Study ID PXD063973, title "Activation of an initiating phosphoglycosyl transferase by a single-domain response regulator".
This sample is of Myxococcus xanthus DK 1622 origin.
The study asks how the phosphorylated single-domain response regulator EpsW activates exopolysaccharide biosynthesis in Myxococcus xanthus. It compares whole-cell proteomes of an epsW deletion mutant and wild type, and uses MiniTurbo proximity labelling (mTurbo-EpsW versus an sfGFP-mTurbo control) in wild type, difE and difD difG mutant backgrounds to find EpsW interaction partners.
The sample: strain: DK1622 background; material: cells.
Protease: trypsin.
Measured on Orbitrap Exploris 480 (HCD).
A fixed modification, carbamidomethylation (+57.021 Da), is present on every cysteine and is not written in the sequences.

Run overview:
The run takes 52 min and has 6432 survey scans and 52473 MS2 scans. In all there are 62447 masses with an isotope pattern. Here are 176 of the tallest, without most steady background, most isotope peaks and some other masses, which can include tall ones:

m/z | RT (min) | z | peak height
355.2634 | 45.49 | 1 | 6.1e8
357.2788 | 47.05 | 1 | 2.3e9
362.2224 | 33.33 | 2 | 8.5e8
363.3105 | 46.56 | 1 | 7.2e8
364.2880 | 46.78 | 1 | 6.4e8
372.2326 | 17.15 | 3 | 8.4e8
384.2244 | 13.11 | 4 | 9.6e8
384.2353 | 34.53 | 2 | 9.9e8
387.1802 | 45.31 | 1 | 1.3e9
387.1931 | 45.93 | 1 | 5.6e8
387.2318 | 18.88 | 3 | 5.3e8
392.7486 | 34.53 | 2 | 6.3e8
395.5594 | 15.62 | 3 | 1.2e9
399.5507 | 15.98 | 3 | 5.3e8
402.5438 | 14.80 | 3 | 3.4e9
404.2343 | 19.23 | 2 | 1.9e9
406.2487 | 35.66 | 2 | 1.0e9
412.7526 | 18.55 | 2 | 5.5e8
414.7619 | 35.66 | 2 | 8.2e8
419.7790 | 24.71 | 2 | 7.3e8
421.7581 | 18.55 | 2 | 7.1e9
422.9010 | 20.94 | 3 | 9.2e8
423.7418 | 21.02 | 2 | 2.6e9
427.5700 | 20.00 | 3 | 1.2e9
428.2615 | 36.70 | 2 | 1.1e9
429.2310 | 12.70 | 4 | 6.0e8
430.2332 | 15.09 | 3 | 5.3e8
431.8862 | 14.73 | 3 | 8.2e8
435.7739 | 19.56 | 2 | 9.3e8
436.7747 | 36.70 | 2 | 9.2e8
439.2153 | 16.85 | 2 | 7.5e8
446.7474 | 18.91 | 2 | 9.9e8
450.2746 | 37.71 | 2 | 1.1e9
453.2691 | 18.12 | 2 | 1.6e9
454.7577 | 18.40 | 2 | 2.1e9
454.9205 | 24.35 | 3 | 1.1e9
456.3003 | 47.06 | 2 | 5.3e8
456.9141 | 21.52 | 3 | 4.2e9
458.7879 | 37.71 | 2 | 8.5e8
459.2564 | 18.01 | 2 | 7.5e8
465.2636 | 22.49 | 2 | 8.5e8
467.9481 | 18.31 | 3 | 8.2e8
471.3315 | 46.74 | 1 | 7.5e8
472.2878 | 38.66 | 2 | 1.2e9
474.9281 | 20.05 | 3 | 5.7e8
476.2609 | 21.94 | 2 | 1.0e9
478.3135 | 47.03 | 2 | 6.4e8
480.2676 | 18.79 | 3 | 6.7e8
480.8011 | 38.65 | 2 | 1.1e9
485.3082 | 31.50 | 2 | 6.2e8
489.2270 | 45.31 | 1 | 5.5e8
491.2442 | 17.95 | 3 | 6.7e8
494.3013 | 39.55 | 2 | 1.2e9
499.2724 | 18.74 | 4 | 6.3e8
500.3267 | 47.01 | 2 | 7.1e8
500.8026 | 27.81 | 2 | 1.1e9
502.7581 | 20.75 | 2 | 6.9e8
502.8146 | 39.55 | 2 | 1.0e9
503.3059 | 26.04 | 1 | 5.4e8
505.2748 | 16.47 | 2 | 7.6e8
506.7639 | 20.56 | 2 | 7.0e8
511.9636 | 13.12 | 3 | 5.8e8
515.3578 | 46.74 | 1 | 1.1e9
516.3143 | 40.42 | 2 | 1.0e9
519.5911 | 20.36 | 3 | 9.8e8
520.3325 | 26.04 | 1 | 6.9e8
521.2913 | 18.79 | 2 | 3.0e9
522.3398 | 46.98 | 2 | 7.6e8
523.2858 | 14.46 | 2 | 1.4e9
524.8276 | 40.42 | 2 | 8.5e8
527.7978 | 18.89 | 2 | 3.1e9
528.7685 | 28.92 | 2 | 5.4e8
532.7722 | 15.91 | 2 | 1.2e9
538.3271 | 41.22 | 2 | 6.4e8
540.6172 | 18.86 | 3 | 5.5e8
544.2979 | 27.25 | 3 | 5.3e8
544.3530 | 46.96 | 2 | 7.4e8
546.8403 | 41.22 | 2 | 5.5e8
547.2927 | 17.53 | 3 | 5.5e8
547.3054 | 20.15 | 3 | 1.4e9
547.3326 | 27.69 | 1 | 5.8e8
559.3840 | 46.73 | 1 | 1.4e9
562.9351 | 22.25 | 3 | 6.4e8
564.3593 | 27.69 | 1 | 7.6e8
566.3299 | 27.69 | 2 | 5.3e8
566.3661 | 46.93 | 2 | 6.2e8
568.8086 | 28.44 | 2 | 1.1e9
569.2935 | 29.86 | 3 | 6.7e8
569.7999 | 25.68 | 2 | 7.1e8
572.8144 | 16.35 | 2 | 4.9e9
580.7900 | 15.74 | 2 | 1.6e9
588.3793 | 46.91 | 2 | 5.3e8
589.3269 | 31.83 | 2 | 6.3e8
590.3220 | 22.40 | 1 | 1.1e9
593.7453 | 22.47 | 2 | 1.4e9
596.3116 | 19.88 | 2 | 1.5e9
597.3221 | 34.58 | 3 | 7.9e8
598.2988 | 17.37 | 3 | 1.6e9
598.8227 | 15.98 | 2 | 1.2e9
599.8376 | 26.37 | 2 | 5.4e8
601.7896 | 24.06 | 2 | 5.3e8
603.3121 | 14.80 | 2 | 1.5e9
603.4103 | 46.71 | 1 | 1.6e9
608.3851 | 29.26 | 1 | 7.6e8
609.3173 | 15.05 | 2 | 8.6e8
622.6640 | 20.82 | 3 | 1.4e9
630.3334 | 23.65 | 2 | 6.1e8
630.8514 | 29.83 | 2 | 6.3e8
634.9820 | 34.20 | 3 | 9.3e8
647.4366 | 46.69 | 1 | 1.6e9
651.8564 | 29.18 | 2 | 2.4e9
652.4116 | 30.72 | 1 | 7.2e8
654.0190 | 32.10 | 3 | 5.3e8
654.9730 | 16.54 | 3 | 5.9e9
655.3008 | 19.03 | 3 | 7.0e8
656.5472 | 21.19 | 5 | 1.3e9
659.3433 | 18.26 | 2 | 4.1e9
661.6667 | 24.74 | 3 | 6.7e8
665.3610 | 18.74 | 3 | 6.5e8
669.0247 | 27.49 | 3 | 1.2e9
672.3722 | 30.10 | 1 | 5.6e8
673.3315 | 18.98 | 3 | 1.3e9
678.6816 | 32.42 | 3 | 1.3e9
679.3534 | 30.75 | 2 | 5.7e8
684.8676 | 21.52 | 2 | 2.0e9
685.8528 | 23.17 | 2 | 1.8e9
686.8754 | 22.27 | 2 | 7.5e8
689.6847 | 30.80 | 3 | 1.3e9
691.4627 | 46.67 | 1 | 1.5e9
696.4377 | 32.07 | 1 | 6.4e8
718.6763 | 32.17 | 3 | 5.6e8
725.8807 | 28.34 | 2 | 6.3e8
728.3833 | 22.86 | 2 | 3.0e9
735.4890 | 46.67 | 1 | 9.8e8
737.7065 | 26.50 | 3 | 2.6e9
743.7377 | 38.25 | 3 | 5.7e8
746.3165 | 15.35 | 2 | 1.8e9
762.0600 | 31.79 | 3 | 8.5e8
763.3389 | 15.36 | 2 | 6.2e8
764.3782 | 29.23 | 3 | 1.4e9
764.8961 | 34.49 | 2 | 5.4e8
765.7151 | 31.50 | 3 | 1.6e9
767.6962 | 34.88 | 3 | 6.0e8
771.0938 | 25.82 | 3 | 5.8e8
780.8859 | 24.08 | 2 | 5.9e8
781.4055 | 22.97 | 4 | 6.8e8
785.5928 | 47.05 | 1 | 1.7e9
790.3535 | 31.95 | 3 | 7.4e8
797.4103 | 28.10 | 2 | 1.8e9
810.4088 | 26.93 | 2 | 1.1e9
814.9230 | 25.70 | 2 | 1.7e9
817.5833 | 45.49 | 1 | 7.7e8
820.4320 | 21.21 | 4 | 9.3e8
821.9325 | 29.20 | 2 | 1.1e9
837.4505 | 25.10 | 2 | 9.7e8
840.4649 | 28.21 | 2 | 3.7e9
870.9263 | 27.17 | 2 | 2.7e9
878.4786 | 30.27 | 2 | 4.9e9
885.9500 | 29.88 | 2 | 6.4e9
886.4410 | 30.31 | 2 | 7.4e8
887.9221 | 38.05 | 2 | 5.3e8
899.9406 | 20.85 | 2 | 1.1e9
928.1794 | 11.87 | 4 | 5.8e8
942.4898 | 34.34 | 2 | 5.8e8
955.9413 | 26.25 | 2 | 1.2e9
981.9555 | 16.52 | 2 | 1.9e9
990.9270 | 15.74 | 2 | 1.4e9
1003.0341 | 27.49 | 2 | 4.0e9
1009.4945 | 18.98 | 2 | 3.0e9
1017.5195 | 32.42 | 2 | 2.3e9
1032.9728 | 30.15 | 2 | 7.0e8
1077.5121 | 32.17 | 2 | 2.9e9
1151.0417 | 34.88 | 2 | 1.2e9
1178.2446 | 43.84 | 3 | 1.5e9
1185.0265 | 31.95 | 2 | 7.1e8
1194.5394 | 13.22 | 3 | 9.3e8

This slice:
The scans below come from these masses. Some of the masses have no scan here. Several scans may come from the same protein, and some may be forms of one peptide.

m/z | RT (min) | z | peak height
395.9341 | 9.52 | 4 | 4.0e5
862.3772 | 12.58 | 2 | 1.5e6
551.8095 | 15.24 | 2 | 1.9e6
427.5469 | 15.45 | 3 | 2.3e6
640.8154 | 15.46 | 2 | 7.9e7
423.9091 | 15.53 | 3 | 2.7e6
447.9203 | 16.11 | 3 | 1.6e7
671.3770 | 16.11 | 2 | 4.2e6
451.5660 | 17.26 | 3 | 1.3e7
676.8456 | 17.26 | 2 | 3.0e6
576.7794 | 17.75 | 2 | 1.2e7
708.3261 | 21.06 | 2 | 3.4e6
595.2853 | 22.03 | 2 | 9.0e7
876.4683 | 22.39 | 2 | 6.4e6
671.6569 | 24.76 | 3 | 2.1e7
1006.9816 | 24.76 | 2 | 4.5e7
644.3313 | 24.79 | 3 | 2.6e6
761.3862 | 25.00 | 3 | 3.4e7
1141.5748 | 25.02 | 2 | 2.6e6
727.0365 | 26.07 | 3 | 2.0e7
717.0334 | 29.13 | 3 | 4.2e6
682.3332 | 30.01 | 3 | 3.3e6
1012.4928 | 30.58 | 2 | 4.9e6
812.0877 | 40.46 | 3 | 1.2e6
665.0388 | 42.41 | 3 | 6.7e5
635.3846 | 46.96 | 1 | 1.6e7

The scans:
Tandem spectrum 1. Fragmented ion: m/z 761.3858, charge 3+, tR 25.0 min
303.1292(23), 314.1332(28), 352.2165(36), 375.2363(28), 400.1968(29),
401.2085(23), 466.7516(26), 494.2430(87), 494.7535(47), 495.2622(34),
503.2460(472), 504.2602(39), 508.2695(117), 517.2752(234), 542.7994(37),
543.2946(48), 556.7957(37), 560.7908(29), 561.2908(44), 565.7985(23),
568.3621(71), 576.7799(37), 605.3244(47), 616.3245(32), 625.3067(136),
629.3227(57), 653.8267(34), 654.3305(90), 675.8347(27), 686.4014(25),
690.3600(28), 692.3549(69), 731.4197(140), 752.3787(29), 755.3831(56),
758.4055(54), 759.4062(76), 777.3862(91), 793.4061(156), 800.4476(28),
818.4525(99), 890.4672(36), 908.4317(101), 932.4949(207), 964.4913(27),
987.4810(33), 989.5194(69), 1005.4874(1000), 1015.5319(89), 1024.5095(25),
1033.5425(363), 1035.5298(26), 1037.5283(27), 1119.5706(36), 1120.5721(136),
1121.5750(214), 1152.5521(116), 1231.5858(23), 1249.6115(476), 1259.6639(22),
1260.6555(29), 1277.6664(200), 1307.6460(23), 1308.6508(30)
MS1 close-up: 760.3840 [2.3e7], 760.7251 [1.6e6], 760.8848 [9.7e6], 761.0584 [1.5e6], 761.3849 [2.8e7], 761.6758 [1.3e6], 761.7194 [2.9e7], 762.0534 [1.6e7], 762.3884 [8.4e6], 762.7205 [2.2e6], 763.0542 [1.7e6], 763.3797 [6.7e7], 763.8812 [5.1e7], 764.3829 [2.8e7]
What each peak is:
375.2363 → y3 +LSR
605.3244 → y5 +TE
692.3549 → y6 +S
793.4061 → y7 +T
908.4317 → y8 +D
1005.4874 → y9 +P
503.2460 → y9++
1152.5521 → y10 +F
576.7799 → y10++
1249.6115 → y11 +P
625.3067 → y11++
675.8347 → y12++ +T
568.3621 → b5
731.4197 → b6 +Y
818.4525 → b7 +S
932.4949 → b8 +N
466.7516 → b8++
1033.5425 → b9 +T
517.2752 → b9++
565.7985 → b10++ +P
1277.6664 → b11 +F
987.4810 → y9-H2O
494.2430 → y9-H2O++
1231.5858 → y11-H2O
800.4476 → b7-H2O
1015.5319 → b9-H2O
508.2695 → b9-H2O++
556.7957 → b10-H2O++
1259.6639 → b11-H2O
755.3831 → precursor-H2O+++
303.1292 → SNT internal
314.1332 → PDT internal
Candidate: IRINAYSNTPFPDTSTELSR, confident, 99%
Protein: Uncharacterized protein (MXAN_4860, Q1D2V4)

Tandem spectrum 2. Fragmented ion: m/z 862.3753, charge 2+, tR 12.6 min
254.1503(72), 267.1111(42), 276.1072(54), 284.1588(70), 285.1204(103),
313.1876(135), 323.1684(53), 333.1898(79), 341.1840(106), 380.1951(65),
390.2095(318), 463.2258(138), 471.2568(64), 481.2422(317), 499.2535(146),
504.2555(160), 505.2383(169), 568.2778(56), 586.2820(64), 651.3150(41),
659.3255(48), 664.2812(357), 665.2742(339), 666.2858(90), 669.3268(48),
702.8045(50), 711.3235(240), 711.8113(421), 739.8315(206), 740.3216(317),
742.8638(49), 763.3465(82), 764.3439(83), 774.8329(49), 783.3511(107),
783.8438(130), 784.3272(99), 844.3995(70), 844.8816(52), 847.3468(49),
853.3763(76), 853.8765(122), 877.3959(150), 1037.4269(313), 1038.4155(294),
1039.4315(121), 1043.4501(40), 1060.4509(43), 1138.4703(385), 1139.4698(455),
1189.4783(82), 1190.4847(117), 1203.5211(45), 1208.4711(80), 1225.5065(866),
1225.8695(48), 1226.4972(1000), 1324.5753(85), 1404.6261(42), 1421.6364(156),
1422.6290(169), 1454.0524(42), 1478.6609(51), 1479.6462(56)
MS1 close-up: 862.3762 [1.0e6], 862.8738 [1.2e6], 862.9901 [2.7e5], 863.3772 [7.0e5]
What each peak is:
333.1898 → y3 +TGR
390.2095 → y4 +G
504.2555 → y5 +N
664.2812 → y6 +C
763.3465 → y7 +V
877.3959 → y8 +N
1037.4269 → y9 +C
1138.4703 → y10 +T
1225.5065 → y11 +S
1324.5753 → y12 +V
1421.6364 → y13 +P
711.3235 → y13++
1478.6609 → y14 +G
739.8315 → y14++
783.3511 → y15++ +S
499.2535 → b6
586.2820 → b7 +S
847.3468 → b9 +TC
1208.4711 → y11-NH3
1404.6261 → y13-NH3
702.8045 → y13-NH3++
774.8329 → y15-NH3++
285.1204 → b4-H2O
481.2422 → b6-H2O
568.2778 → b7-H2O
669.3268 → b8-H2O
1043.4501 → b11-NH3
471.2568 → a6
853.3763 → precursor-H2O++
853.8765 → precursor-NH3++
254.1503 → GPV internal
284.1588 → PVS internal
341.1840 → SGPV internal
1139.4698 → y10 isotope
1422.6290 → y13 isotope
Candidate: GTSGPVSTCNVCNGTGR, confident, 99%
Protein: Chaperone protein DnaJ (dnaJ, Q8KRC9)

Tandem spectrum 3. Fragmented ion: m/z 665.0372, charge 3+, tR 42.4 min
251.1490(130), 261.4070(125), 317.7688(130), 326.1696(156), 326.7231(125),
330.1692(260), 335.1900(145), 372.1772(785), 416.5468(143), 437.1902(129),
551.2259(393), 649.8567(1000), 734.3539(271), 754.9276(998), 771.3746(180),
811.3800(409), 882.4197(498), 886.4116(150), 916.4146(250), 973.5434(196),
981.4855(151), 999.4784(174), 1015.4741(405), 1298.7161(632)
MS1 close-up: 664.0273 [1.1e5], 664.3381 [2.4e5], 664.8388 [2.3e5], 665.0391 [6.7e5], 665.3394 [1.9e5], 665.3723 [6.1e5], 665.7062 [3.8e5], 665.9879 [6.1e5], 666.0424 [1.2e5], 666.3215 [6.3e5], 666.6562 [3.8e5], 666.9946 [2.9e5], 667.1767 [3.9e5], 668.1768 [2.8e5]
What each peak is:
335.1900 → y3 +TSK
973.5434 → y8
1298.7161 → y11 +PDL
649.8567 → y11++
754.9276 → y13++ +PL
372.1772 → b3 +IEE
326.1696 → LPD internal
Candidate: IEEIPLPDLLQLFHTSK, probable, 90%
Protein: FHA domain protein (MXAN_2001, Q1DAT7)
Probably co-isolated: FGAPEEVADVVAFLCSER [z=3] - y4 551.2259, y6 811.3800, y8 981.4855, b10 1015.4741

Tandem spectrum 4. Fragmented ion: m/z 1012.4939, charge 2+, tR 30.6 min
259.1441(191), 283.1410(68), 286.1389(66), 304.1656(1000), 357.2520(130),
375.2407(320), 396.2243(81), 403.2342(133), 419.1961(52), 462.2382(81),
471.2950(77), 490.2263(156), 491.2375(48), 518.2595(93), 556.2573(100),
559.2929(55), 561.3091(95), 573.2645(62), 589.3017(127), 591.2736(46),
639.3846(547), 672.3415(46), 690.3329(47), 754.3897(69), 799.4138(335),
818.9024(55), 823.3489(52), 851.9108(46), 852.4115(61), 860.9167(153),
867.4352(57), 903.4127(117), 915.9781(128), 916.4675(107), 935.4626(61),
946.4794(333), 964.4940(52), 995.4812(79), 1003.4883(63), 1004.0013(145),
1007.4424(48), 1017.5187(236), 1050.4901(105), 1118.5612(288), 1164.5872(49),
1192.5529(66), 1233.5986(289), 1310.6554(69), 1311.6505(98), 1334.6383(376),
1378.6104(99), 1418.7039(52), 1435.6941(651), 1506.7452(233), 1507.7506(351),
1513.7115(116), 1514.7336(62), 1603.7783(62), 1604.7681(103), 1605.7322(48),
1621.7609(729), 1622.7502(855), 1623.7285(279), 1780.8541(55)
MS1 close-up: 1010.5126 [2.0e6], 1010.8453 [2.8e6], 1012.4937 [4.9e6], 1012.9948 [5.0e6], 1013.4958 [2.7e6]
What each peak is:
357.2520 → y3 +LPK
471.2950 → y4 +N
639.3846 → y6 +PA
799.4138 → y7 +C
946.4794 → y8 +F
1017.5187 → y9 +A
1118.5612 → y10 +T
1233.5986 → y11 +D
1334.6383 → y12 +T
1435.6941 → y13 +T
1506.7452 → y14 +A
1621.7609 → y15 +N[Deamidated]
860.9167 → y16++ +V
304.1656 → b3 +VGF
403.2342 → b4 +V
518.2595 → b5 +N[Deamidated]
589.3017 → b6 +A
1780.8541 → b17
851.9108 → y16-H2O++
852.4115 → y16-NH3++
672.3415 → b7-H2O
375.2407 → a4
561.3091 → a6
1003.4883 → precursor-H2O++
283.1410 → PAN internal
286.1389 → VN[Deamidated]A internal
396.2243 → PANL internal
419.1961 → GFVN[Deamidated] internal
1507.7506 → y14 isotope
1622.7502 → y15 isotope
Candidate: VGFVN[Deamidated]ATTDTAFCPANLPK, confident, 99%
Protein: Uncharacterized protein (MXAN_4860, Q1D2V4)

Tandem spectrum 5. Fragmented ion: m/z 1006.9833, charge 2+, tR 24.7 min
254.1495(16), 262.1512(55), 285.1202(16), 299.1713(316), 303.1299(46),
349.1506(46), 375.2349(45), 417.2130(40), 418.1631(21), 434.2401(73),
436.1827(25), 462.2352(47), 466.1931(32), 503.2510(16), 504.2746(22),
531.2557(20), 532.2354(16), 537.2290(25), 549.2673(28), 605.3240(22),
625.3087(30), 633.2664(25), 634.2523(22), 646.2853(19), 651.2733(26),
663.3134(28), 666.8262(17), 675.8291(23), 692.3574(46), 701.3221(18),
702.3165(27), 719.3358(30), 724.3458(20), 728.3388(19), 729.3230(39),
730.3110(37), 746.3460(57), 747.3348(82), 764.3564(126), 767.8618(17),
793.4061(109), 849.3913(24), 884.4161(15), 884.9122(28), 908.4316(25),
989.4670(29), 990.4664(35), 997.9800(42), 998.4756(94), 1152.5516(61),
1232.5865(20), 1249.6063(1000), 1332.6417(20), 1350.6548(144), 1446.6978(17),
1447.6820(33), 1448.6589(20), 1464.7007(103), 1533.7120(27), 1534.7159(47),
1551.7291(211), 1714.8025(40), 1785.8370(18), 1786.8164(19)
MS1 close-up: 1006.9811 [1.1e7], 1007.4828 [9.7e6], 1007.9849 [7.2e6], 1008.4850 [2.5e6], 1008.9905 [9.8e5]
Relative to scan 1, the neutral mass is about 269.18 Da lighter. Recurring here: that scan's y6, y7, y8, y9++, y10, y11, y11++ and y12++. Shifted by that mass: scan 1's b5 to 299.1713 (b3 here), b6 to 462.2352 (b4 here), b7 to 549.2673 (b5 here), b8 to 663.3134 (b6 here), b9 to 764.3564 (b7 here).
What each peak is:
262.1512 → y2 +SR
375.2349 → y3 +L
504.2746 → y4 +E
605.3240 → y5 +T
692.3574 → y6 +S
793.4061 → y7 +T
908.4316 → y8 +D
503.2510 → y9++ +P
1152.5516 → y10 +F
1249.6063 → y11 +P
625.3087 → y11++
1350.6548 → y12 +T
675.8291 → y12++
1464.7007 → y13 +N
1551.7291 → y14 +S
1714.8025 → y15 +Y
1785.8370 → y16 +A
299.1713 → b3 +INA
462.2352 → b4 +Y
549.2673 → b5 +S
663.3134 → b6 +N
764.3564 → b7 +T
1232.5865 → y11-NH3
1332.6417 → y12-H2O
666.8262 → y12-H2O++
1446.6978 → y13-H2O
1447.6820 → y13-NH3
724.3458 → y13-NH3++
1533.7120 → y14-H2O
1534.7159 → y14-NH3
767.8618 → y14-NH3++
849.3913 → y15-NH3++
884.4161 → y16-H2O++
884.9122 → y16-NH3++
531.2557 → b5-H2O
532.2354 → b5-NH3
646.2853 → b6-NH3
746.3460 → b7-H2O
747.3348 → b7-NH3
990.4664 → b9-H2O
434.2401 → a4
997.9800 → precursor-H2O++
998.4756 → precursor-NH3++
285.1202 → SNT-H2O internal
303.1299 → SNT internal
349.1506 → NAY internal
436.1827 → NAYS internal
466.1931 → YSNT internal
Candidate: INAYSNTPFPDTSTELSR, confident, 99%
Protein: Uncharacterized protein (MXAN_4860, Q1D2V4)

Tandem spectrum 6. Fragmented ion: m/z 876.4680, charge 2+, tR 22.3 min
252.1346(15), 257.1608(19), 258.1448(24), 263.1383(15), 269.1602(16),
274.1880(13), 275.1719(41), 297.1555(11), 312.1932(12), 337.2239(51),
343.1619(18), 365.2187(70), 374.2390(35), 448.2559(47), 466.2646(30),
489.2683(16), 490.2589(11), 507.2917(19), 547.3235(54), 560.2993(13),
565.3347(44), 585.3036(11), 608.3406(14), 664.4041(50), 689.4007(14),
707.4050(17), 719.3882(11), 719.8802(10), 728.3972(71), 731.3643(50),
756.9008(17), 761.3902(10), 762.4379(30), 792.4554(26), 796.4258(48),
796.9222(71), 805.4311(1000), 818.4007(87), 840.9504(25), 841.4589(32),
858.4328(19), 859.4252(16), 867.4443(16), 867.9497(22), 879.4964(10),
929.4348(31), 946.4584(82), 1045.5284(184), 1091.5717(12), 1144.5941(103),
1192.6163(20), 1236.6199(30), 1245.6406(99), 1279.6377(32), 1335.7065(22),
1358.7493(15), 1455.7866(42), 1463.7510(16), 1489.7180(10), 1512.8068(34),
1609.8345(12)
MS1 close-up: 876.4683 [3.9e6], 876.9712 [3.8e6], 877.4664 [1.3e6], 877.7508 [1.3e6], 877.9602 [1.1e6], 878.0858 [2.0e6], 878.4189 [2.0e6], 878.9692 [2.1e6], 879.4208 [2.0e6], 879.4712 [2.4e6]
What each peak is:
507.2917 → y5
608.3406 → y6 +T
707.4050 → y7 +V
1045.5284 → b9
1144.5941 → b10 +V
1245.6406 → b11 +T
689.4007 → y7-H2O
867.9497 → precursor-NH3++
Candidate: M[Oxidation]SRHVFLTGVTGFVGK, possible, 40% or anything else, possible, 60%
Protein: Phospholipid/glycerol acyltransferase domain-containing protein (MXAN_1675, Q1DBP6), if the peptide is right

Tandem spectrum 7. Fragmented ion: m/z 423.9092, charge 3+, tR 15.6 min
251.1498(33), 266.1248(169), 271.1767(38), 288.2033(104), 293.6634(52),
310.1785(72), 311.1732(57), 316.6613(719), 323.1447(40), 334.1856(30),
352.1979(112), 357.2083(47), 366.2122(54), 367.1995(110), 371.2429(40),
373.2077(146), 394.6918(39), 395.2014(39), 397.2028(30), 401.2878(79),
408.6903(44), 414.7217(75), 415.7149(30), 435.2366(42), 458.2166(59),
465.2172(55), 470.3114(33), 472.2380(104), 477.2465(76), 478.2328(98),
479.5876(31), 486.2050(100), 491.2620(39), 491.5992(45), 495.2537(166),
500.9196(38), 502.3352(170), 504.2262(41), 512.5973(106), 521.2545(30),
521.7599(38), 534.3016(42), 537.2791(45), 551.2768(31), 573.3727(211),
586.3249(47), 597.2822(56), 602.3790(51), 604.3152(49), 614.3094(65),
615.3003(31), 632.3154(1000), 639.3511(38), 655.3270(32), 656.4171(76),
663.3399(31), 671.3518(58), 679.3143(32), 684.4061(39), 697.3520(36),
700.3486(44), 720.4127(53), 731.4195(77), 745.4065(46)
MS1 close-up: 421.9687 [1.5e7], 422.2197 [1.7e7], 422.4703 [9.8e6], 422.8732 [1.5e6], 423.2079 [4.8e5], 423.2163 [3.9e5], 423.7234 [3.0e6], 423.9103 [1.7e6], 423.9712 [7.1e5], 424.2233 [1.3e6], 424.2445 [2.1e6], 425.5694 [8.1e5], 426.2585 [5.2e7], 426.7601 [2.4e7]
What each peak is:
288.2033 → y2 +IR
401.2878 → y3 +L
502.3352 → y4 +T
573.3727 → y5 +A
472.2380 → b4
697.3520 → b6 +PQ
271.1767 → y2-NH3
684.4061 → y6-NH3
Candidate: VKEDPQATLIR, confident, 99%
Protein: Transporter, CorA metal ion transporter family (MXAN_3279, Q1D795)

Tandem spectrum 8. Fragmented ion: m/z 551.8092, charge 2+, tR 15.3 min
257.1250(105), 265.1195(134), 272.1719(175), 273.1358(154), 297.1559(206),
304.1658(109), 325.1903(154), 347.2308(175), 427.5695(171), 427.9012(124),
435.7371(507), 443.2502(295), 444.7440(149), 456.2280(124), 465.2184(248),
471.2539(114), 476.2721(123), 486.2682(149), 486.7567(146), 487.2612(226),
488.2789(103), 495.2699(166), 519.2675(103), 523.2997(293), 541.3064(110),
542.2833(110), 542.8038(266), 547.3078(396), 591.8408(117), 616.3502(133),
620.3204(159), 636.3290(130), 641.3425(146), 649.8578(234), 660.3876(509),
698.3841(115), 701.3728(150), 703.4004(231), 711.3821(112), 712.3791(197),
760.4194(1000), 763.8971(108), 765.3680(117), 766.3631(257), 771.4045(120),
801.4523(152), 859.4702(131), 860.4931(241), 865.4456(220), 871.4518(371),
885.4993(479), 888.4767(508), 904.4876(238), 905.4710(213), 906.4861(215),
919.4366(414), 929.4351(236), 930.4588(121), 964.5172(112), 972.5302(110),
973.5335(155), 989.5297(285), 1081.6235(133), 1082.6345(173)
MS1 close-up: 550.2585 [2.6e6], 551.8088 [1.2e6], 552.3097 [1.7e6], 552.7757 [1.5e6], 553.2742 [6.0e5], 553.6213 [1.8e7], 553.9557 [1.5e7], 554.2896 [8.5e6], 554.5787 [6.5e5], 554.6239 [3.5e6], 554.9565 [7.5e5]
What each peak is:
347.2308 → y3 +LSK
476.2721 → y4 +E
547.3078 → y5 +A
703.4004 → y7 +GV
760.4194 → y8 +G
888.4767 → y9 +Q
444.7440 → y9++
989.5297 → y10 +T
495.2699 → y10++
871.4518 → y9-NH3
435.7371 → y9-H2O++
486.2682 → y10-H2O++
486.7567 → y10-NH3++
325.1903 → b3-H2O
542.8038 → precursor-H2O++
Candidate: ITQGGVAELSK, confident, 99%
Protein: L-lysine 2,3-aminomutase (kamA, Q1D3A9)

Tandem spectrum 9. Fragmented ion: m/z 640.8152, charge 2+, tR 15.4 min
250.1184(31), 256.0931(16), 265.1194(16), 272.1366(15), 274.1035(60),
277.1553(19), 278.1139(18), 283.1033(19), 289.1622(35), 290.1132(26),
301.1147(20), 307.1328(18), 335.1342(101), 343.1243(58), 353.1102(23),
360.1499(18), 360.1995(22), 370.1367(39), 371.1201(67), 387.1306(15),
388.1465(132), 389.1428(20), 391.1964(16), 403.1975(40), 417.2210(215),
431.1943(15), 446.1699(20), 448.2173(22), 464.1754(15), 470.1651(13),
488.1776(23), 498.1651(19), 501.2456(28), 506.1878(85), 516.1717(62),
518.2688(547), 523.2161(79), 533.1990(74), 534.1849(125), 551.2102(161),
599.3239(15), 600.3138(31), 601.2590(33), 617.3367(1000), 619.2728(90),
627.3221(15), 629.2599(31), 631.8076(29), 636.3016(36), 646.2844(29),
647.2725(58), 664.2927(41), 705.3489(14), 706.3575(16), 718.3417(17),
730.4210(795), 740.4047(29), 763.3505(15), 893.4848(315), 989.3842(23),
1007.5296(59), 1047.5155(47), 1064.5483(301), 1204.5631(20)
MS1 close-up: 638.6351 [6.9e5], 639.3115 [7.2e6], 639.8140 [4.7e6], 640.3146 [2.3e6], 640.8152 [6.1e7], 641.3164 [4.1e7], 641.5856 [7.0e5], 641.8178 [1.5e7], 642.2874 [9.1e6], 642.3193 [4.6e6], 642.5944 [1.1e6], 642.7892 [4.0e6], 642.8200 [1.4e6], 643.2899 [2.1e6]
What each peak is:
289.1622 → y2 +NR
360.1995 → y3 +A
417.2210 → y4 +G
518.2688 → y5 +T
617.3367 → y6 +V
730.4210 → y7 +I
893.4848 → y8 +Y
1007.5296 → y9 +N
1064.5483 → y10 +G
274.1035 → b3 +SEG
388.1465 → b4 +N
551.2102 → b5 +Y
664.2927 → b6 +I
272.1366 → y2-NH3
501.2456 → y5-NH3
599.3239 → y6-H2O
600.3138 → y6-NH3
1047.5155 → y10-NH3
256.0931 → b3-H2O
370.1367 → b4-H2O
371.1201 → b4-NH3
533.1990 → b5-H2O
534.1849 → b5-NH3
646.2844 → b6-H2O
647.2725 → b6-NH3
360.1499 → a4
523.2161 → a5
636.3016 → a6
631.8076 → precursor-H2O++
250.1184 → NY-CO internal
277.1553 → YI internal
278.1139 → NY internal
283.1033 → EGN-H2O internal
301.1147 → EGN internal
335.1342 → GNY internal
391.1964 → NYI internal
448.2173 → GNYI internal
464.1754 → EGNY internal
Candidate: SEGNYIVTGANR, confident, 99%
Protein: Uncharacterized protein (MXAN_4860, Q1D2V4)

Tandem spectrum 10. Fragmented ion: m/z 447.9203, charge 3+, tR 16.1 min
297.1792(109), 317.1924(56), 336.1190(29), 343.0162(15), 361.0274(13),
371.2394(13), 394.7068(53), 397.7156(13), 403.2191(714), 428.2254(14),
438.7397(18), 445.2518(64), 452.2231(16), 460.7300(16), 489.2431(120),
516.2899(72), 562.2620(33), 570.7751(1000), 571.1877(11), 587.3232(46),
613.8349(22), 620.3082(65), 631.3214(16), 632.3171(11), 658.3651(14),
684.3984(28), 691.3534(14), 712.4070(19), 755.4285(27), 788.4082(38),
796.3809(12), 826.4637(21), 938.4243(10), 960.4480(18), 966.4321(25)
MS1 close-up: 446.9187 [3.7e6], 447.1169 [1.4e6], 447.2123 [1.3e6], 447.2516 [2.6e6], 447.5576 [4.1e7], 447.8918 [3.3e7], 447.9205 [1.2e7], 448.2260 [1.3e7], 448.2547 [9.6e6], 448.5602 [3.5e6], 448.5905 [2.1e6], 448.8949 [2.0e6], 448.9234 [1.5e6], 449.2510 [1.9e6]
What each peak is:
317.1924 → y3 +AAR
445.2518 → y4 +Q
516.2899 → y5 +A
587.3232 → y6 +A
658.3651 → y7 +A
684.3984 → b6
755.4285 → b7 +A
826.4637 → b8 +A
428.2254 → y4-NH3
Candidate: LKLEEAAAAQAAR, probable, 90%
Protein: FHA domain protein (MXAN_2001, Q1DAT7)

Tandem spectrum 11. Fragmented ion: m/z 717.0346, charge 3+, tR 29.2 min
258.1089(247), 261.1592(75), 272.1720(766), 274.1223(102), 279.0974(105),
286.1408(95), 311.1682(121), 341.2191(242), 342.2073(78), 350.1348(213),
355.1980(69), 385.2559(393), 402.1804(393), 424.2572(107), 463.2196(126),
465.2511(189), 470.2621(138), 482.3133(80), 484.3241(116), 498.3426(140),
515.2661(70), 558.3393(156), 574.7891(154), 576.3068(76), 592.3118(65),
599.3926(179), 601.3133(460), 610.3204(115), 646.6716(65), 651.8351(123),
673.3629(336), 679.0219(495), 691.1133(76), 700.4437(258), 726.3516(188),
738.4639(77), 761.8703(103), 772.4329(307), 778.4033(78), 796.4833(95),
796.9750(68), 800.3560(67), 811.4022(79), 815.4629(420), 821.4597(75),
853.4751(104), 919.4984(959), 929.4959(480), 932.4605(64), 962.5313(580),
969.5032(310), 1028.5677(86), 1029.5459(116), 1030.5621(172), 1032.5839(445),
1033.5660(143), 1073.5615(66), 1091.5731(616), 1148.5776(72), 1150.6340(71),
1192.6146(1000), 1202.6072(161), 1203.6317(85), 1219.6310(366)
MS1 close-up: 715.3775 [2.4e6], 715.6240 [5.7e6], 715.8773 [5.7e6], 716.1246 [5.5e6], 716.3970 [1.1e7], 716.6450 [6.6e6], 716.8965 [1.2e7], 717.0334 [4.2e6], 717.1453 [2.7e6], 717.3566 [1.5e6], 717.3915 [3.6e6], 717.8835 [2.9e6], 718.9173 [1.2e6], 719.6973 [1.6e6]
What each peak is:
484.3241 → y4
821.4597 → y7 +AEH
1150.6340 → y10 +TEV
778.4033 → y13++ +YIE
969.5032 → y17++
646.6716 → y17+++
679.0219 → y18+++ +P
Candidate: GGPPGDLYIETEVAEHPLVR, probable, 90%
Protein: Chaperone protein DnaJ (dnaJ, Q8KRC9)
Probably co-isolated: LQCIFVDNGVLR [z=2] - b3 402.1804, b4 515.2661, y5 558.3393, y6 673.3629, y7 772.4329, y8 919.4984, y9 1032.5839, y10 1192.6146

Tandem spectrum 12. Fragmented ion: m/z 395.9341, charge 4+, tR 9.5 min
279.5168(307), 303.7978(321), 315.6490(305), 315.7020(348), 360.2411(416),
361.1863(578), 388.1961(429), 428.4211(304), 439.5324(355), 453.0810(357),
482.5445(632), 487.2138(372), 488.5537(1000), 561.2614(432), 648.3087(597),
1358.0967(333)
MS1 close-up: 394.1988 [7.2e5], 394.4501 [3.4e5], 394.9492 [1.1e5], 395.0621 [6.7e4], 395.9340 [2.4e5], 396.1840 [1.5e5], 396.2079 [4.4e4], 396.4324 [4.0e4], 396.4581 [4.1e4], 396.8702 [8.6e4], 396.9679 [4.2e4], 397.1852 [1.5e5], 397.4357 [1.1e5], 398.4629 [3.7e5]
What each peak is:
361.1863 → y3 +EGR
561.2614 → y5 +EA
487.2138 → y9++
315.6490 → y6-H2O++
Candidate: VEELHGHMSEAEGR, possible, 60% or anything else, possible, 40%
Protein: Aldehyde dehydrogenase family protein (MXAN_2841, Q1D8H1), if the peptide is right

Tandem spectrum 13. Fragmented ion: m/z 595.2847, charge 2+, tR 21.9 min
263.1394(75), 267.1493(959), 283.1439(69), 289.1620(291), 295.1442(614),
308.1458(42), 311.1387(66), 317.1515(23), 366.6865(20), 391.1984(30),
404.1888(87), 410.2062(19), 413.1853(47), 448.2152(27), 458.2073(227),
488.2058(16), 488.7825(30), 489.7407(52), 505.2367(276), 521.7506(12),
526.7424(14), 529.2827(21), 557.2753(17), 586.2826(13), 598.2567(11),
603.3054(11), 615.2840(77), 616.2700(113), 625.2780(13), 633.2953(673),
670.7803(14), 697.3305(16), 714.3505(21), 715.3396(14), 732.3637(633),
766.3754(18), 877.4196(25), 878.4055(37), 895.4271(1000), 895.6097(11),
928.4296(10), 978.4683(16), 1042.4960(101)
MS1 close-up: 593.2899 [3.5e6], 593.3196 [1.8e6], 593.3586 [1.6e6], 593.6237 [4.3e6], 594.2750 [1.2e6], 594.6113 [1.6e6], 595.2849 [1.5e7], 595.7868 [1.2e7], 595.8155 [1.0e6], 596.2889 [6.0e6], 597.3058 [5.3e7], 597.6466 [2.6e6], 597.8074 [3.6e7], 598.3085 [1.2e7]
What each peak is:
289.1620 → y3 +GGR
404.1888 → y4 +D
505.2367 → y5 +T
633.2953 → y6 +Q
317.1515 → y6++
732.3637 → y7 +V
366.6865 → y7++
895.4271 → y8 +Y
448.2152 → y8++
1042.4960 → y9 +F
521.7506 → y9++
295.1442 → b2 +FF
458.2073 → b3 +Y
557.2753 → b4 +V
488.2058 → y5-NH3
615.2840 → y6-H2O
616.2700 → y6-NH3
308.1458 → y6-H2O++
714.3505 → y7-H2O
715.3396 → y7-NH3
877.4196 → y8-H2O
878.4055 → y8-NH3
267.1493 → a2
529.2827 → a4
586.2826 → precursor-H2O++
263.1394 → YV internal
283.1439 → FY-CO internal
311.1387 → FY internal
391.1984 → YVQ internal
410.2062 → FYV internal
Candidate: FFYVQTDGGR, confident, 99%
Protein: Uncharacterized protein (MXAN_4860, Q1D2V4)

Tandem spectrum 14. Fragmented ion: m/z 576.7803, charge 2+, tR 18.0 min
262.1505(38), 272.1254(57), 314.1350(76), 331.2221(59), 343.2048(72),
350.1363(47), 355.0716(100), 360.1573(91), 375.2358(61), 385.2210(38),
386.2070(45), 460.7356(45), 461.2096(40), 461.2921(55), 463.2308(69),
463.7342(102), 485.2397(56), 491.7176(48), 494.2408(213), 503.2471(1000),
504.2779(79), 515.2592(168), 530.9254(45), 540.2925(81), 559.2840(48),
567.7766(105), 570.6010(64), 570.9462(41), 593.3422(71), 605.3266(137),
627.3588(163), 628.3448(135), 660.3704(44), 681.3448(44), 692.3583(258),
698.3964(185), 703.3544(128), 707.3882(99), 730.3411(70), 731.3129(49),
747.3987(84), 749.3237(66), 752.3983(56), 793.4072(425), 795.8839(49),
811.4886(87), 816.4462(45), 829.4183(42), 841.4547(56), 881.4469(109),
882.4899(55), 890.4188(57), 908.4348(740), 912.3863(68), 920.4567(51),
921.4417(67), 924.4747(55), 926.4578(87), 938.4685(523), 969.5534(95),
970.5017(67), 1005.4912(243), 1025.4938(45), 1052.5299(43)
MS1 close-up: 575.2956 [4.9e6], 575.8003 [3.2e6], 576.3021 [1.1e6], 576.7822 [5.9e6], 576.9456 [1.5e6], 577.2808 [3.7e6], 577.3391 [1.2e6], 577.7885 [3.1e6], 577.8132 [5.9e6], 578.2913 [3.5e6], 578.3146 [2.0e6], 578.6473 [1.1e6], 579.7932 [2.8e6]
Compared with scan 5, this peptide measures about 860.41 Da lighter. Shared peaks include scan 5's y2, y3, y4, y5, y6, y7, y8 and y9++.
What each peak is:
262.1505 → y2 +SR
375.2358 → y3 +L
504.2779 → y4 +E
605.3266 → y5 +T
692.3583 → y6 +S
793.4072 → y7 +T
908.4348 → y8 +D
1005.4912 → y9 +P
503.2471 → y9++
360.1573 → b3 +FPD
890.4188 → y8-H2O
494.2408 → y9-H2O++
567.7766 → precursor-H2O++
314.1350 → PDT internal
Candidate: FPDTSTELSR, confident, 99%
Protein: Uncharacterized protein (MXAN_4860, Q1D2V4)

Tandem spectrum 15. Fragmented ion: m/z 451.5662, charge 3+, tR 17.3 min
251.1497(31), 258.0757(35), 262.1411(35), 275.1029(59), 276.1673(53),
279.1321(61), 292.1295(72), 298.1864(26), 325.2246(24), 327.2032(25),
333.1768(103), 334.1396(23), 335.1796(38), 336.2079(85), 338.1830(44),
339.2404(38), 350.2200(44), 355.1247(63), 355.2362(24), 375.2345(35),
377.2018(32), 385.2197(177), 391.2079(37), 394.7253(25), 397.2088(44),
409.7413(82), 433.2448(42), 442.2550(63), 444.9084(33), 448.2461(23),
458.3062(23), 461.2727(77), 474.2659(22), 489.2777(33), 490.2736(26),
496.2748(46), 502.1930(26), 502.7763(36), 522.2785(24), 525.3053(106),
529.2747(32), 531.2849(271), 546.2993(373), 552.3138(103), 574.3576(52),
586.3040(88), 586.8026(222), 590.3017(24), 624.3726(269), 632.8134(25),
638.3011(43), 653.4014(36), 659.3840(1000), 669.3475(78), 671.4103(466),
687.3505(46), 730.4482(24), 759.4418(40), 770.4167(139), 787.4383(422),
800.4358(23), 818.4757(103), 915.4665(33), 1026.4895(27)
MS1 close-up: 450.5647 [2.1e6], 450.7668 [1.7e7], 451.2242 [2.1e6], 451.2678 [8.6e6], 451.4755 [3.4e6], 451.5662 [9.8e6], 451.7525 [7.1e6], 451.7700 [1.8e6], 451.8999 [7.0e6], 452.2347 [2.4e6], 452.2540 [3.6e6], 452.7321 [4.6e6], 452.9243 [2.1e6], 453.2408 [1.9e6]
What each peak is:
262.1411 → y2 +DK
333.1768 → y3 +A
461.2727 → y4 +K
574.3576 → y5 +L
671.4103 → y6 +P
336.2079 → y6++
818.4757 → y7 +F
409.7413 → y7++
474.2659 → y8++ +E
502.7763 → y9++ +G
531.2849 → y10++ +G
292.1295 → b2 +YQ
653.4014 → y6-H2O
327.2032 → y6-H2O++
522.2785 → y10-H2O++
586.3040 → y11-H2O++
586.8026 → y11-NH3++
275.1029 → b2-NH3
334.1396 → GEF internal
339.2404 → PLK internal
525.3053 → PLKAD internal
Candidate: YQGGEFPLKADK, confident, 99%
Protein: FHA domain protein (MXAN_2001, Q1DAT7)

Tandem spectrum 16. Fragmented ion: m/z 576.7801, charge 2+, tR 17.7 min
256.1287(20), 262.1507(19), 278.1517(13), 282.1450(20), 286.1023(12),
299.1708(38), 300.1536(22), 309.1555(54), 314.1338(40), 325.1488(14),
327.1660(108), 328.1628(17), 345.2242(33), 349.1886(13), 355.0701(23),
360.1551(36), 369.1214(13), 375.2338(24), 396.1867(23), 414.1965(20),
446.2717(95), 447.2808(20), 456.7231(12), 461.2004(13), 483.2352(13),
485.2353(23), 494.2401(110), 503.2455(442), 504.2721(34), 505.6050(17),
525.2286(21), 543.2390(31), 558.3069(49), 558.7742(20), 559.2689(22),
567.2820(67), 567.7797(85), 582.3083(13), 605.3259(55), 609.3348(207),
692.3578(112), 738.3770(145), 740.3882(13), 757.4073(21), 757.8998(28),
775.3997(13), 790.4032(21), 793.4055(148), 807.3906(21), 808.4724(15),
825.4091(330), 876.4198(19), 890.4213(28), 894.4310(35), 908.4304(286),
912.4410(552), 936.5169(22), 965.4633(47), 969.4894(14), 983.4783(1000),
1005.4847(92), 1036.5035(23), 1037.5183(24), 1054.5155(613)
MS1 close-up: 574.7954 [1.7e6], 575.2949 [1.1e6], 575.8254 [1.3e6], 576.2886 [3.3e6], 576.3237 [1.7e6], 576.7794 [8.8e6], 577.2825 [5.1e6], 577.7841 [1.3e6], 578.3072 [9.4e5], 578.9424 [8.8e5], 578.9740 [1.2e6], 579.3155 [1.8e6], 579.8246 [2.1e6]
The same precursor as scan 14 and at about the same time. The peaks in common include scan 14's y3, y4, y5, y6, y7, y8, y9 and y9++.
What each peak is:
262.1507 → y2 +SR
375.2338 → y3 +L
504.2721 → y4 +E
605.3259 → y5 +T
692.3578 → y6 +S
793.4055 → y7 +T
908.4304 → y8 +D
1005.4847 → y9 +P
503.2455 → y9++
360.1551 → b3 +FPD
461.2004 → b4 +T
775.3997 → y7-H2O
890.4213 → y8-H2O
494.2401 → y9-H2O++
567.7797 → precursor-H2O++
314.1338 → PDT internal
Candidate: FPDTSTELSR, confident, 99%
Protein: Uncharacterized protein (MXAN_4860, Q1D2V4)

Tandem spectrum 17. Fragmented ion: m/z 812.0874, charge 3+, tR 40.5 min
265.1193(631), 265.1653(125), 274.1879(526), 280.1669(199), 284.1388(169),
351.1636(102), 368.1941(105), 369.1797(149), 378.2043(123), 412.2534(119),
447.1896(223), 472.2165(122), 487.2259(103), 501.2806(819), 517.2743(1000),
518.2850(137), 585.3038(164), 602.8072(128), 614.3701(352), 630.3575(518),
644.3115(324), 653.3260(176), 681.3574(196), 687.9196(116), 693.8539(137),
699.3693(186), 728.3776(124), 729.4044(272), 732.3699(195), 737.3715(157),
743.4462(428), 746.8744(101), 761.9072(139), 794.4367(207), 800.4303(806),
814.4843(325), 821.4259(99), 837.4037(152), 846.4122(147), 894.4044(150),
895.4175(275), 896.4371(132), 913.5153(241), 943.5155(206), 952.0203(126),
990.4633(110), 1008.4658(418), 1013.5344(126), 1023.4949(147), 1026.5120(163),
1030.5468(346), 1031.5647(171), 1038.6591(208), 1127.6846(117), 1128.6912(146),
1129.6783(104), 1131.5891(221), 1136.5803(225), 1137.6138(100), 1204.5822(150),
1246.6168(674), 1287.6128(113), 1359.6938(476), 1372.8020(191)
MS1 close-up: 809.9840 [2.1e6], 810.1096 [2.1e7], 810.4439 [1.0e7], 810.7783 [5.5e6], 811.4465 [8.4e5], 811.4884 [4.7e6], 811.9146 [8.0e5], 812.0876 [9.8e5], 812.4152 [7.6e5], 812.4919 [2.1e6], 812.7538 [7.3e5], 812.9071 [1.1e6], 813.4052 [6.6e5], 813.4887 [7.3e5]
What each peak is:
274.1879 → y2 +VR
517.2743 → y5 +GAD
630.3575 → y6 +L
743.4462 → y7 +L
814.4843 → y8 +A
943.5155 → y9 +E
1030.5468 → y10 +S
1008.4658 → b9
1204.5822 → b11 +PV
602.8072 → b11++
653.3260 → b12++ +T
846.4122 → b16++
1013.5344 → y10-NH3
990.4633 → b9-H2O
1287.6128 → b12-H2O
644.3115 → b12-H2O++
693.8539 → b13-H2O++
737.3715 → b14-H2O++
837.4037 → b16-H2O++
Candidate: EGDDLHLDLPVTVSEALLGADVR, probable, 90%
Protein: Chaperone protein DnaJ (dnaJ, Q8KRC9)

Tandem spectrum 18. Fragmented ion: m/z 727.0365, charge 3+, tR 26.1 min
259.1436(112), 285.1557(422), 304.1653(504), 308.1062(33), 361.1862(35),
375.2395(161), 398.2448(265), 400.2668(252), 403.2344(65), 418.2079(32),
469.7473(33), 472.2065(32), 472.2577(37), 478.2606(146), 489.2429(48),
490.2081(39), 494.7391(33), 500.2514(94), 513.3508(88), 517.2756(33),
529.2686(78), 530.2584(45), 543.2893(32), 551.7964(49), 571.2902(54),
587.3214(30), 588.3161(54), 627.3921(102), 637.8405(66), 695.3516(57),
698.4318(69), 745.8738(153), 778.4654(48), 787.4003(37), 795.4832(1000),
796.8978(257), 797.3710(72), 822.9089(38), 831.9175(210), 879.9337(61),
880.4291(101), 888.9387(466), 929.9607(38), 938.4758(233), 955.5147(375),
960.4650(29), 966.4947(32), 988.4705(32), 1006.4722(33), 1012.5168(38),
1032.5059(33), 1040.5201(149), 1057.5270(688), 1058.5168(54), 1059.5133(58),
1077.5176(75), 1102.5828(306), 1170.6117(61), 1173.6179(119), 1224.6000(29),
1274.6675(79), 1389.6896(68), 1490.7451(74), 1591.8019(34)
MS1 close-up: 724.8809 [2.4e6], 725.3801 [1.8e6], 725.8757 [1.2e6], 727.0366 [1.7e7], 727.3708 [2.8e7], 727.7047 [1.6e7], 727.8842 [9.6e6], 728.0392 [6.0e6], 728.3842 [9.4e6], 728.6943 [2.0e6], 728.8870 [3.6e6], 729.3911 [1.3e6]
Relative to scan 4, this peptide measures about 155.11 Da heavier. Shared peaks include that scan's b3 and b4. Moved by the same mass, divided by the ion's charge: that scan's y16++ to 938.4758 (y17++ here).
What each peak is:
400.2668 → y3 +PKR
513.3508 → y4 +L
627.3921 → y5 +N
698.4318 → y6 +A
795.4832 → y7 +P
398.2448 → y7++
955.5147 → y8 +C
478.2606 → y8++
1102.5828 → y9 +F
551.7964 → y9++
1173.6179 → y10 +A
587.3214 → y10++
1274.6675 → y11 +T
637.8405 → y11++
1389.6896 → y12 +D
695.3516 → y12++
1490.7451 → y13 +T
745.8738 → y13++
1591.8019 → y14 +T
831.9175 → y15++ +A
888.9387 → y16++ +N
938.4758 → y17++ +V
1040.5201 → y19++ +GF
304.1653 → b3 +VGF
403.2344 → b4 +V
517.2756 → b5 +N
588.3161 → b6 +A
1006.4722 → b10
1077.5176 → b11 +A
1224.6000 → b12 +F
778.4654 → y7-NH3
469.7473 → y8-NH3++
787.4003 → y14-H2O++
822.9089 → y15-H2O++
879.9337 → y16-H2O++
880.4291 → y16-NH3++
929.9607 → y17-NH3++
500.2514 → b5-NH3
571.2902 → b6-NH3
988.4705 → b10-H2O
1059.5133 → b11-H2O
375.2395 → a4
285.1557 → VNA internal
308.1062 → FC internal
361.1862 → FVN internal
418.2079 → GFVN internal
Candidate: VGFVNATTDTAFCPANLPKR, confident, 99%
Protein: Uncharacterized protein (MXAN_4860, Q1D2V4)

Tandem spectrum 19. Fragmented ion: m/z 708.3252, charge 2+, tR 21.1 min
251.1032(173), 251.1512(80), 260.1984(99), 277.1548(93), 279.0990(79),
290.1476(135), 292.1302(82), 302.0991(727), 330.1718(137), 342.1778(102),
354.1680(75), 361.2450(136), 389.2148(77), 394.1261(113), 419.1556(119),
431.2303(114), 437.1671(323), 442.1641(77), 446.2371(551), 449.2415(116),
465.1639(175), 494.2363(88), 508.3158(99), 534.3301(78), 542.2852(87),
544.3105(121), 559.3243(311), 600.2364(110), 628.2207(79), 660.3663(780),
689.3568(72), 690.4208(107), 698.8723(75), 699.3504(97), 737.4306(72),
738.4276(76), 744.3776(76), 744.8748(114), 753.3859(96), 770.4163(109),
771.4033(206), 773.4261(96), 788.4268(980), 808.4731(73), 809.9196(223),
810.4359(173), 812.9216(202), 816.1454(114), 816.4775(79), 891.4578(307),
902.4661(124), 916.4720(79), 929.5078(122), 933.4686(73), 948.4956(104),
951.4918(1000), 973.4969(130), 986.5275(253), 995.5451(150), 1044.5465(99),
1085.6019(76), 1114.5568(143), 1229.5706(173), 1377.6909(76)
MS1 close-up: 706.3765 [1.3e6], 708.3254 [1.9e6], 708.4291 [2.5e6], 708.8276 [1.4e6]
What each peak is:
290.1476 → y2 +DR
389.2148 → y3 +V
446.2371 → y4 +G
559.3243 → y5 +L
660.3663 → y6 +T
788.4268 → y7 +Q
951.4918 → y8 +Y
1114.5568 → y9 +Y
1229.5706 → y10 +D
302.0991 → b3 +ADD
465.1639 → b4 +Y
628.2207 → b5 +Y
770.4163 → y7-H2O
771.4033 → y7-NH3
933.4686 → y8-H2O
437.1671 → a4
251.1032 → DY-CO internal
279.0990 → DY internal
292.1302 → YQ internal
394.1261 → DDY internal
442.1641 → DYY internal
Candidate: ADDYYQTLGVDR, confident, 99%
Protein: Chaperone protein DnaJ (dnaJ, Q8KRC9)

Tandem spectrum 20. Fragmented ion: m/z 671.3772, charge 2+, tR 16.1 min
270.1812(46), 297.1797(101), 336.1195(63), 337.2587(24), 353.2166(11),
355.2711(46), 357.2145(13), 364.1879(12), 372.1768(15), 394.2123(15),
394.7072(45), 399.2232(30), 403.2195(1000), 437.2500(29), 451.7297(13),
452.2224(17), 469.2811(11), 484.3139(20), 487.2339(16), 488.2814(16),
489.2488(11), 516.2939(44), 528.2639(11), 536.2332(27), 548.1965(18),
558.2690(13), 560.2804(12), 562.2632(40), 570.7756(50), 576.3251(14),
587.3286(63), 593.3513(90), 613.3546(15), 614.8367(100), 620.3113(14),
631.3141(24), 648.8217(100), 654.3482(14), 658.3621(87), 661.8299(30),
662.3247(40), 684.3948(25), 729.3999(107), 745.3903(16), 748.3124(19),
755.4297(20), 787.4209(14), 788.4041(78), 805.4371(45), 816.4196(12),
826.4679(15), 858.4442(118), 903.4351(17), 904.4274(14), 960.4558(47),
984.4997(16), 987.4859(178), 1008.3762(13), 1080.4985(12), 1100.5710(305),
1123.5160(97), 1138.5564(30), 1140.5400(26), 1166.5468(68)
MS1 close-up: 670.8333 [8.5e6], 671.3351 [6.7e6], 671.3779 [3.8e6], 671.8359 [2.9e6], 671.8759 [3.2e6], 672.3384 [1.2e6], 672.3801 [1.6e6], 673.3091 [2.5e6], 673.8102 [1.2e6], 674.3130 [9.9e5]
Same neutral mass as scan 10, at another charge and at about the same time. Shared peaks include scan 10's b6, b7, b8, y5, y6 and y7.
What each peak is:
516.2939 → y5
587.3286 → y6 +A
658.3621 → y7 +A
729.3999 → y8 +A
858.4442 → y9 +E
987.4859 → y10 +E
1100.5710 → y11 +L
614.8367 → y12++ +K
355.2711 → b3 +LKL
484.3139 → b4 +E
613.3546 → b5 +E
684.3948 → b6 +A
755.4297 → b7 +A
826.4679 → b8 +A
337.2587 → b3-H2O
372.1768 → LEE internal
Candidate: LKLEEAAAAQAAR, confident, 99%
Protein: FHA domain protein (MXAN_2001, Q1DAT7)
Probably co-isolated: TVYGDPDRYVR [z=2] - b3 364.1879, y3 437.2500, b5 536.2332, y4 593.3513, b7 748.3124, y6 805.4371, y9 1140.5400, b10 1166.5468

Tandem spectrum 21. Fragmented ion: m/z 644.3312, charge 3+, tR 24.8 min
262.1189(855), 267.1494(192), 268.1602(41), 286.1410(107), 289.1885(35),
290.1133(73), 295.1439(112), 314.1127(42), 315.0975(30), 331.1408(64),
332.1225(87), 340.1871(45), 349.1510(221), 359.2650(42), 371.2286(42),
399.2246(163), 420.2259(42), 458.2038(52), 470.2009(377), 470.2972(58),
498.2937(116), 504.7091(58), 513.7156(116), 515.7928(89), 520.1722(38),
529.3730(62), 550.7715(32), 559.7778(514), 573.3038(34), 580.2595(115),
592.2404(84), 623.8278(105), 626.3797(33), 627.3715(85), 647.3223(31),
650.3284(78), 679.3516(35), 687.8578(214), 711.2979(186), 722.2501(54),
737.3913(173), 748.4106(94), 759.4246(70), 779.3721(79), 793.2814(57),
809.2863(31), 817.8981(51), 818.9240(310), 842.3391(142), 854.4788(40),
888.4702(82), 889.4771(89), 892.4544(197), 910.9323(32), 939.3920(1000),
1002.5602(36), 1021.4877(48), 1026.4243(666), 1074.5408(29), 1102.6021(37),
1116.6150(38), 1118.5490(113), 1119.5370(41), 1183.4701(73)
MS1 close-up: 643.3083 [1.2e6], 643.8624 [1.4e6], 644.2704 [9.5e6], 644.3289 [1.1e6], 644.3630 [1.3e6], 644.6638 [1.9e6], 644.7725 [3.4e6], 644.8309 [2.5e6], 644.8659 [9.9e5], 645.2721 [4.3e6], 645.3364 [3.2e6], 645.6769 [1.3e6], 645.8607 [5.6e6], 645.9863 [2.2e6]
Relative to scan 13, the neutral mass is about 741.42 Da heavier. Recurring here: scan 13's b2 and b3. Shifted by that mass, divided by the ion's charge: that scan's y6++ to 687.8578 (y13++ here), y7++ to 737.3913 (y14++ here), y8++ to 818.9240 (y15++ here), y9++ to 892.4544 (y16++ here).
What each peak is:
515.7928 → y10++
573.3038 → y11++ +D
623.8278 → y12++ +T
687.8578 → y13++ +Q
737.3913 → y14++ +V
818.9240 → y15++ +Y
892.4544 → y16++ +F
295.1439 → b2 +FF
458.2038 → b3 +Y
267.1494 → a2
Candidate: FFYVQTDGGRLNASISR, probable, 90%
Protein: Uncharacterized protein (MXAN_4860, Q1D2V4)
Probably co-isolated: NFSPMMCMAAK [z=2] - b2 262.1189, y3 289.1885, b3 349.1510, y4 420.2259, y5 580.2595, y6 711.2979, y7 842.3391, y8 939.3920, y9 1026.4243

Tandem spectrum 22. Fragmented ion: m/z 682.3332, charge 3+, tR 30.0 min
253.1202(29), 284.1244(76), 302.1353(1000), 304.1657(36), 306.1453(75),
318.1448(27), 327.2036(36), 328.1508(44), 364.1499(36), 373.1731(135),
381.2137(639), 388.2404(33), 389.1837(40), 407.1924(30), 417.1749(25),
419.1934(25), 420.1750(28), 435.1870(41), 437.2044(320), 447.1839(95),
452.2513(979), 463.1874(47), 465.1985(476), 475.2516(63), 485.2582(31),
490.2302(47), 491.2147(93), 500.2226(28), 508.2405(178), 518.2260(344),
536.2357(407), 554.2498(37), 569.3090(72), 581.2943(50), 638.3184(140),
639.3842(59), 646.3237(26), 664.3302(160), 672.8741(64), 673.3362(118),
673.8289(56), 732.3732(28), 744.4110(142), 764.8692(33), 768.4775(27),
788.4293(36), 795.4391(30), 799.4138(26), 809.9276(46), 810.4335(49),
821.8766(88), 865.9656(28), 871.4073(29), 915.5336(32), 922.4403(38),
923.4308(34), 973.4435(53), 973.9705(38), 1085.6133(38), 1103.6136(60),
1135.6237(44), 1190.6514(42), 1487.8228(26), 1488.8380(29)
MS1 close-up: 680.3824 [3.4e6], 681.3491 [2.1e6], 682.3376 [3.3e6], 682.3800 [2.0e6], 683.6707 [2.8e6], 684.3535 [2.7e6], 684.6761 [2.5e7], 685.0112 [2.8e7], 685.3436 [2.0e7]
What each peak is:
639.3842 → y6
799.4138 → y7 +C
764.8692 → y14++
821.8766 → y15++ +N
871.4073 → y16++ +V
973.4435 → y18++ +GF
304.1657 → b3 +VGF
Candidate: VGFVNATTDTAFCPANLPK with a sodium ion in place of a proton (+21.982 Da); the site is not settled, unlikely, 25% or anything else, likely, 75%
Protein: Uncharacterized protein (MXAN_4860, Q1D2V4), if the peptide is right

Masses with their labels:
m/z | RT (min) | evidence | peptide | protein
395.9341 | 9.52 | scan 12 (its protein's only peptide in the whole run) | VEELHGHMSEAEGR (uncertain) | Aldehyde dehydrogenase family protein (Q1D8H1), if the peptide is right (rests on one peptide)
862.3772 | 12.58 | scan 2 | GTSGPVSTCNVCNGTGR | dnaJ
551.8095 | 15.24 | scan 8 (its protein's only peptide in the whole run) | ITQGGVAELSK | kamA (rests on one peptide)
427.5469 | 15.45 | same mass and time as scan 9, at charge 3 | SEGNYIVTGANR | Uncharacterized protein (Q1D2V4)
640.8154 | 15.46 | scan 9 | SEGNYIVTGANR | Uncharacterized protein (Q1D2V4)
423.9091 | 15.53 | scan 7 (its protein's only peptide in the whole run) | VKEDPQATLIR | Transporter, CorA metal ion transporter family (Q1D795) (rests on one peptide)
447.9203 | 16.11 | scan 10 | LKLEEAAAAQAAR | FHA domain protein (Q1DAT7)
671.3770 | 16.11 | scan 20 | LKLEEAAAAQAAR | FHA domain protein (Q1DAT7)
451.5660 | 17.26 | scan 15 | YQGGEFPLKADK | FHA domain protein (Q1DAT7)
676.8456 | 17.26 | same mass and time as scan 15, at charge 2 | YQGGEFPLKADK | FHA domain protein (Q1DAT7)
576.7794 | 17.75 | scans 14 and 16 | FPDTSTELSR | Uncharacterized protein (Q1D2V4)
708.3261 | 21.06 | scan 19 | ADDYYQTLGVDR | dnaJ
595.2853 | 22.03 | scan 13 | FFYVQTDGGR | Uncharacterized protein (Q1D2V4)
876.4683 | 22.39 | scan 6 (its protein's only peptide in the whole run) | M[Oxidation]SRHVFLTGVTGFVGK (only a guess) | Phospholipid/glycerol acyltransferase domain-containing protein (Q1DBP6), if the peptide is right (rests on one peptide)
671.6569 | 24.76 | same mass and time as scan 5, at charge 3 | INAYSNTPFPDTSTELSR | Uncharacterized protein (Q1D2V4)
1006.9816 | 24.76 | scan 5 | INAYSNTPFPDTSTELSR | Uncharacterized protein (Q1D2V4)
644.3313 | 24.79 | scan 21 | FFYVQTDGGRLNASISR | Uncharacterized protein (Q1D2V4)
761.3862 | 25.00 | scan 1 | IRINAYSNTPFPDTSTELSR | Uncharacterized protein (Q1D2V4)
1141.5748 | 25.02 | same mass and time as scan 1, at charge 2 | IRINAYSNTPFPDTSTELSR | Uncharacterized protein (Q1D2V4)
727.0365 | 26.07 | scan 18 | VGFVNATTDTAFCPANLPKR | Uncharacterized protein (Q1D2V4)
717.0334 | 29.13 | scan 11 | GGPPGDLYIETEVAEHPLVR | dnaJ
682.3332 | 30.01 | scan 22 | VGFVNATTDTAFCPANLPK, carrying a sodium ion in place of a proton (+21.982 Da) at an undetermined site (only a guess) | Uncharacterized protein (Q1D2V4), if the peptide is right
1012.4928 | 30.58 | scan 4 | VGFVN[Deamidated]ATTDTAFCPANLPK | Uncharacterized protein (Q1D2V4)
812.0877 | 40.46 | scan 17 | EGDDLHLDLPVTVSEALLGADVR | dnaJ
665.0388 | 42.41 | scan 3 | IEEIPLPDLLQLFHTSK | FHA domain protein (Q1DAT7)
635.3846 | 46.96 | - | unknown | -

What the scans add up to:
- Scans 1, 4, 5, 9, 13, 14, 16, 18 and 21: 8 peptides of Uncharacterized protein (MXAN_4860, Q1D2V4). These scans cover residues 215-234 and 237-285 of its 322 residues. Scan 22 may belong here too.
- Scans 2, 11, 17 and 19: 4 peptides of Chaperone protein DnaJ (dnaJ, Q8KRC9). These scans cover residues 2-13, 187-203, 271-290 and 292-314 of its 391 residues.
- Scans 3, 10, 15 and 20: 3 peptides of FHA domain protein (MXAN_2001, Q1DAT7). These scans cover residues 16-27, 115-127 and 139-155 of its 312 residues.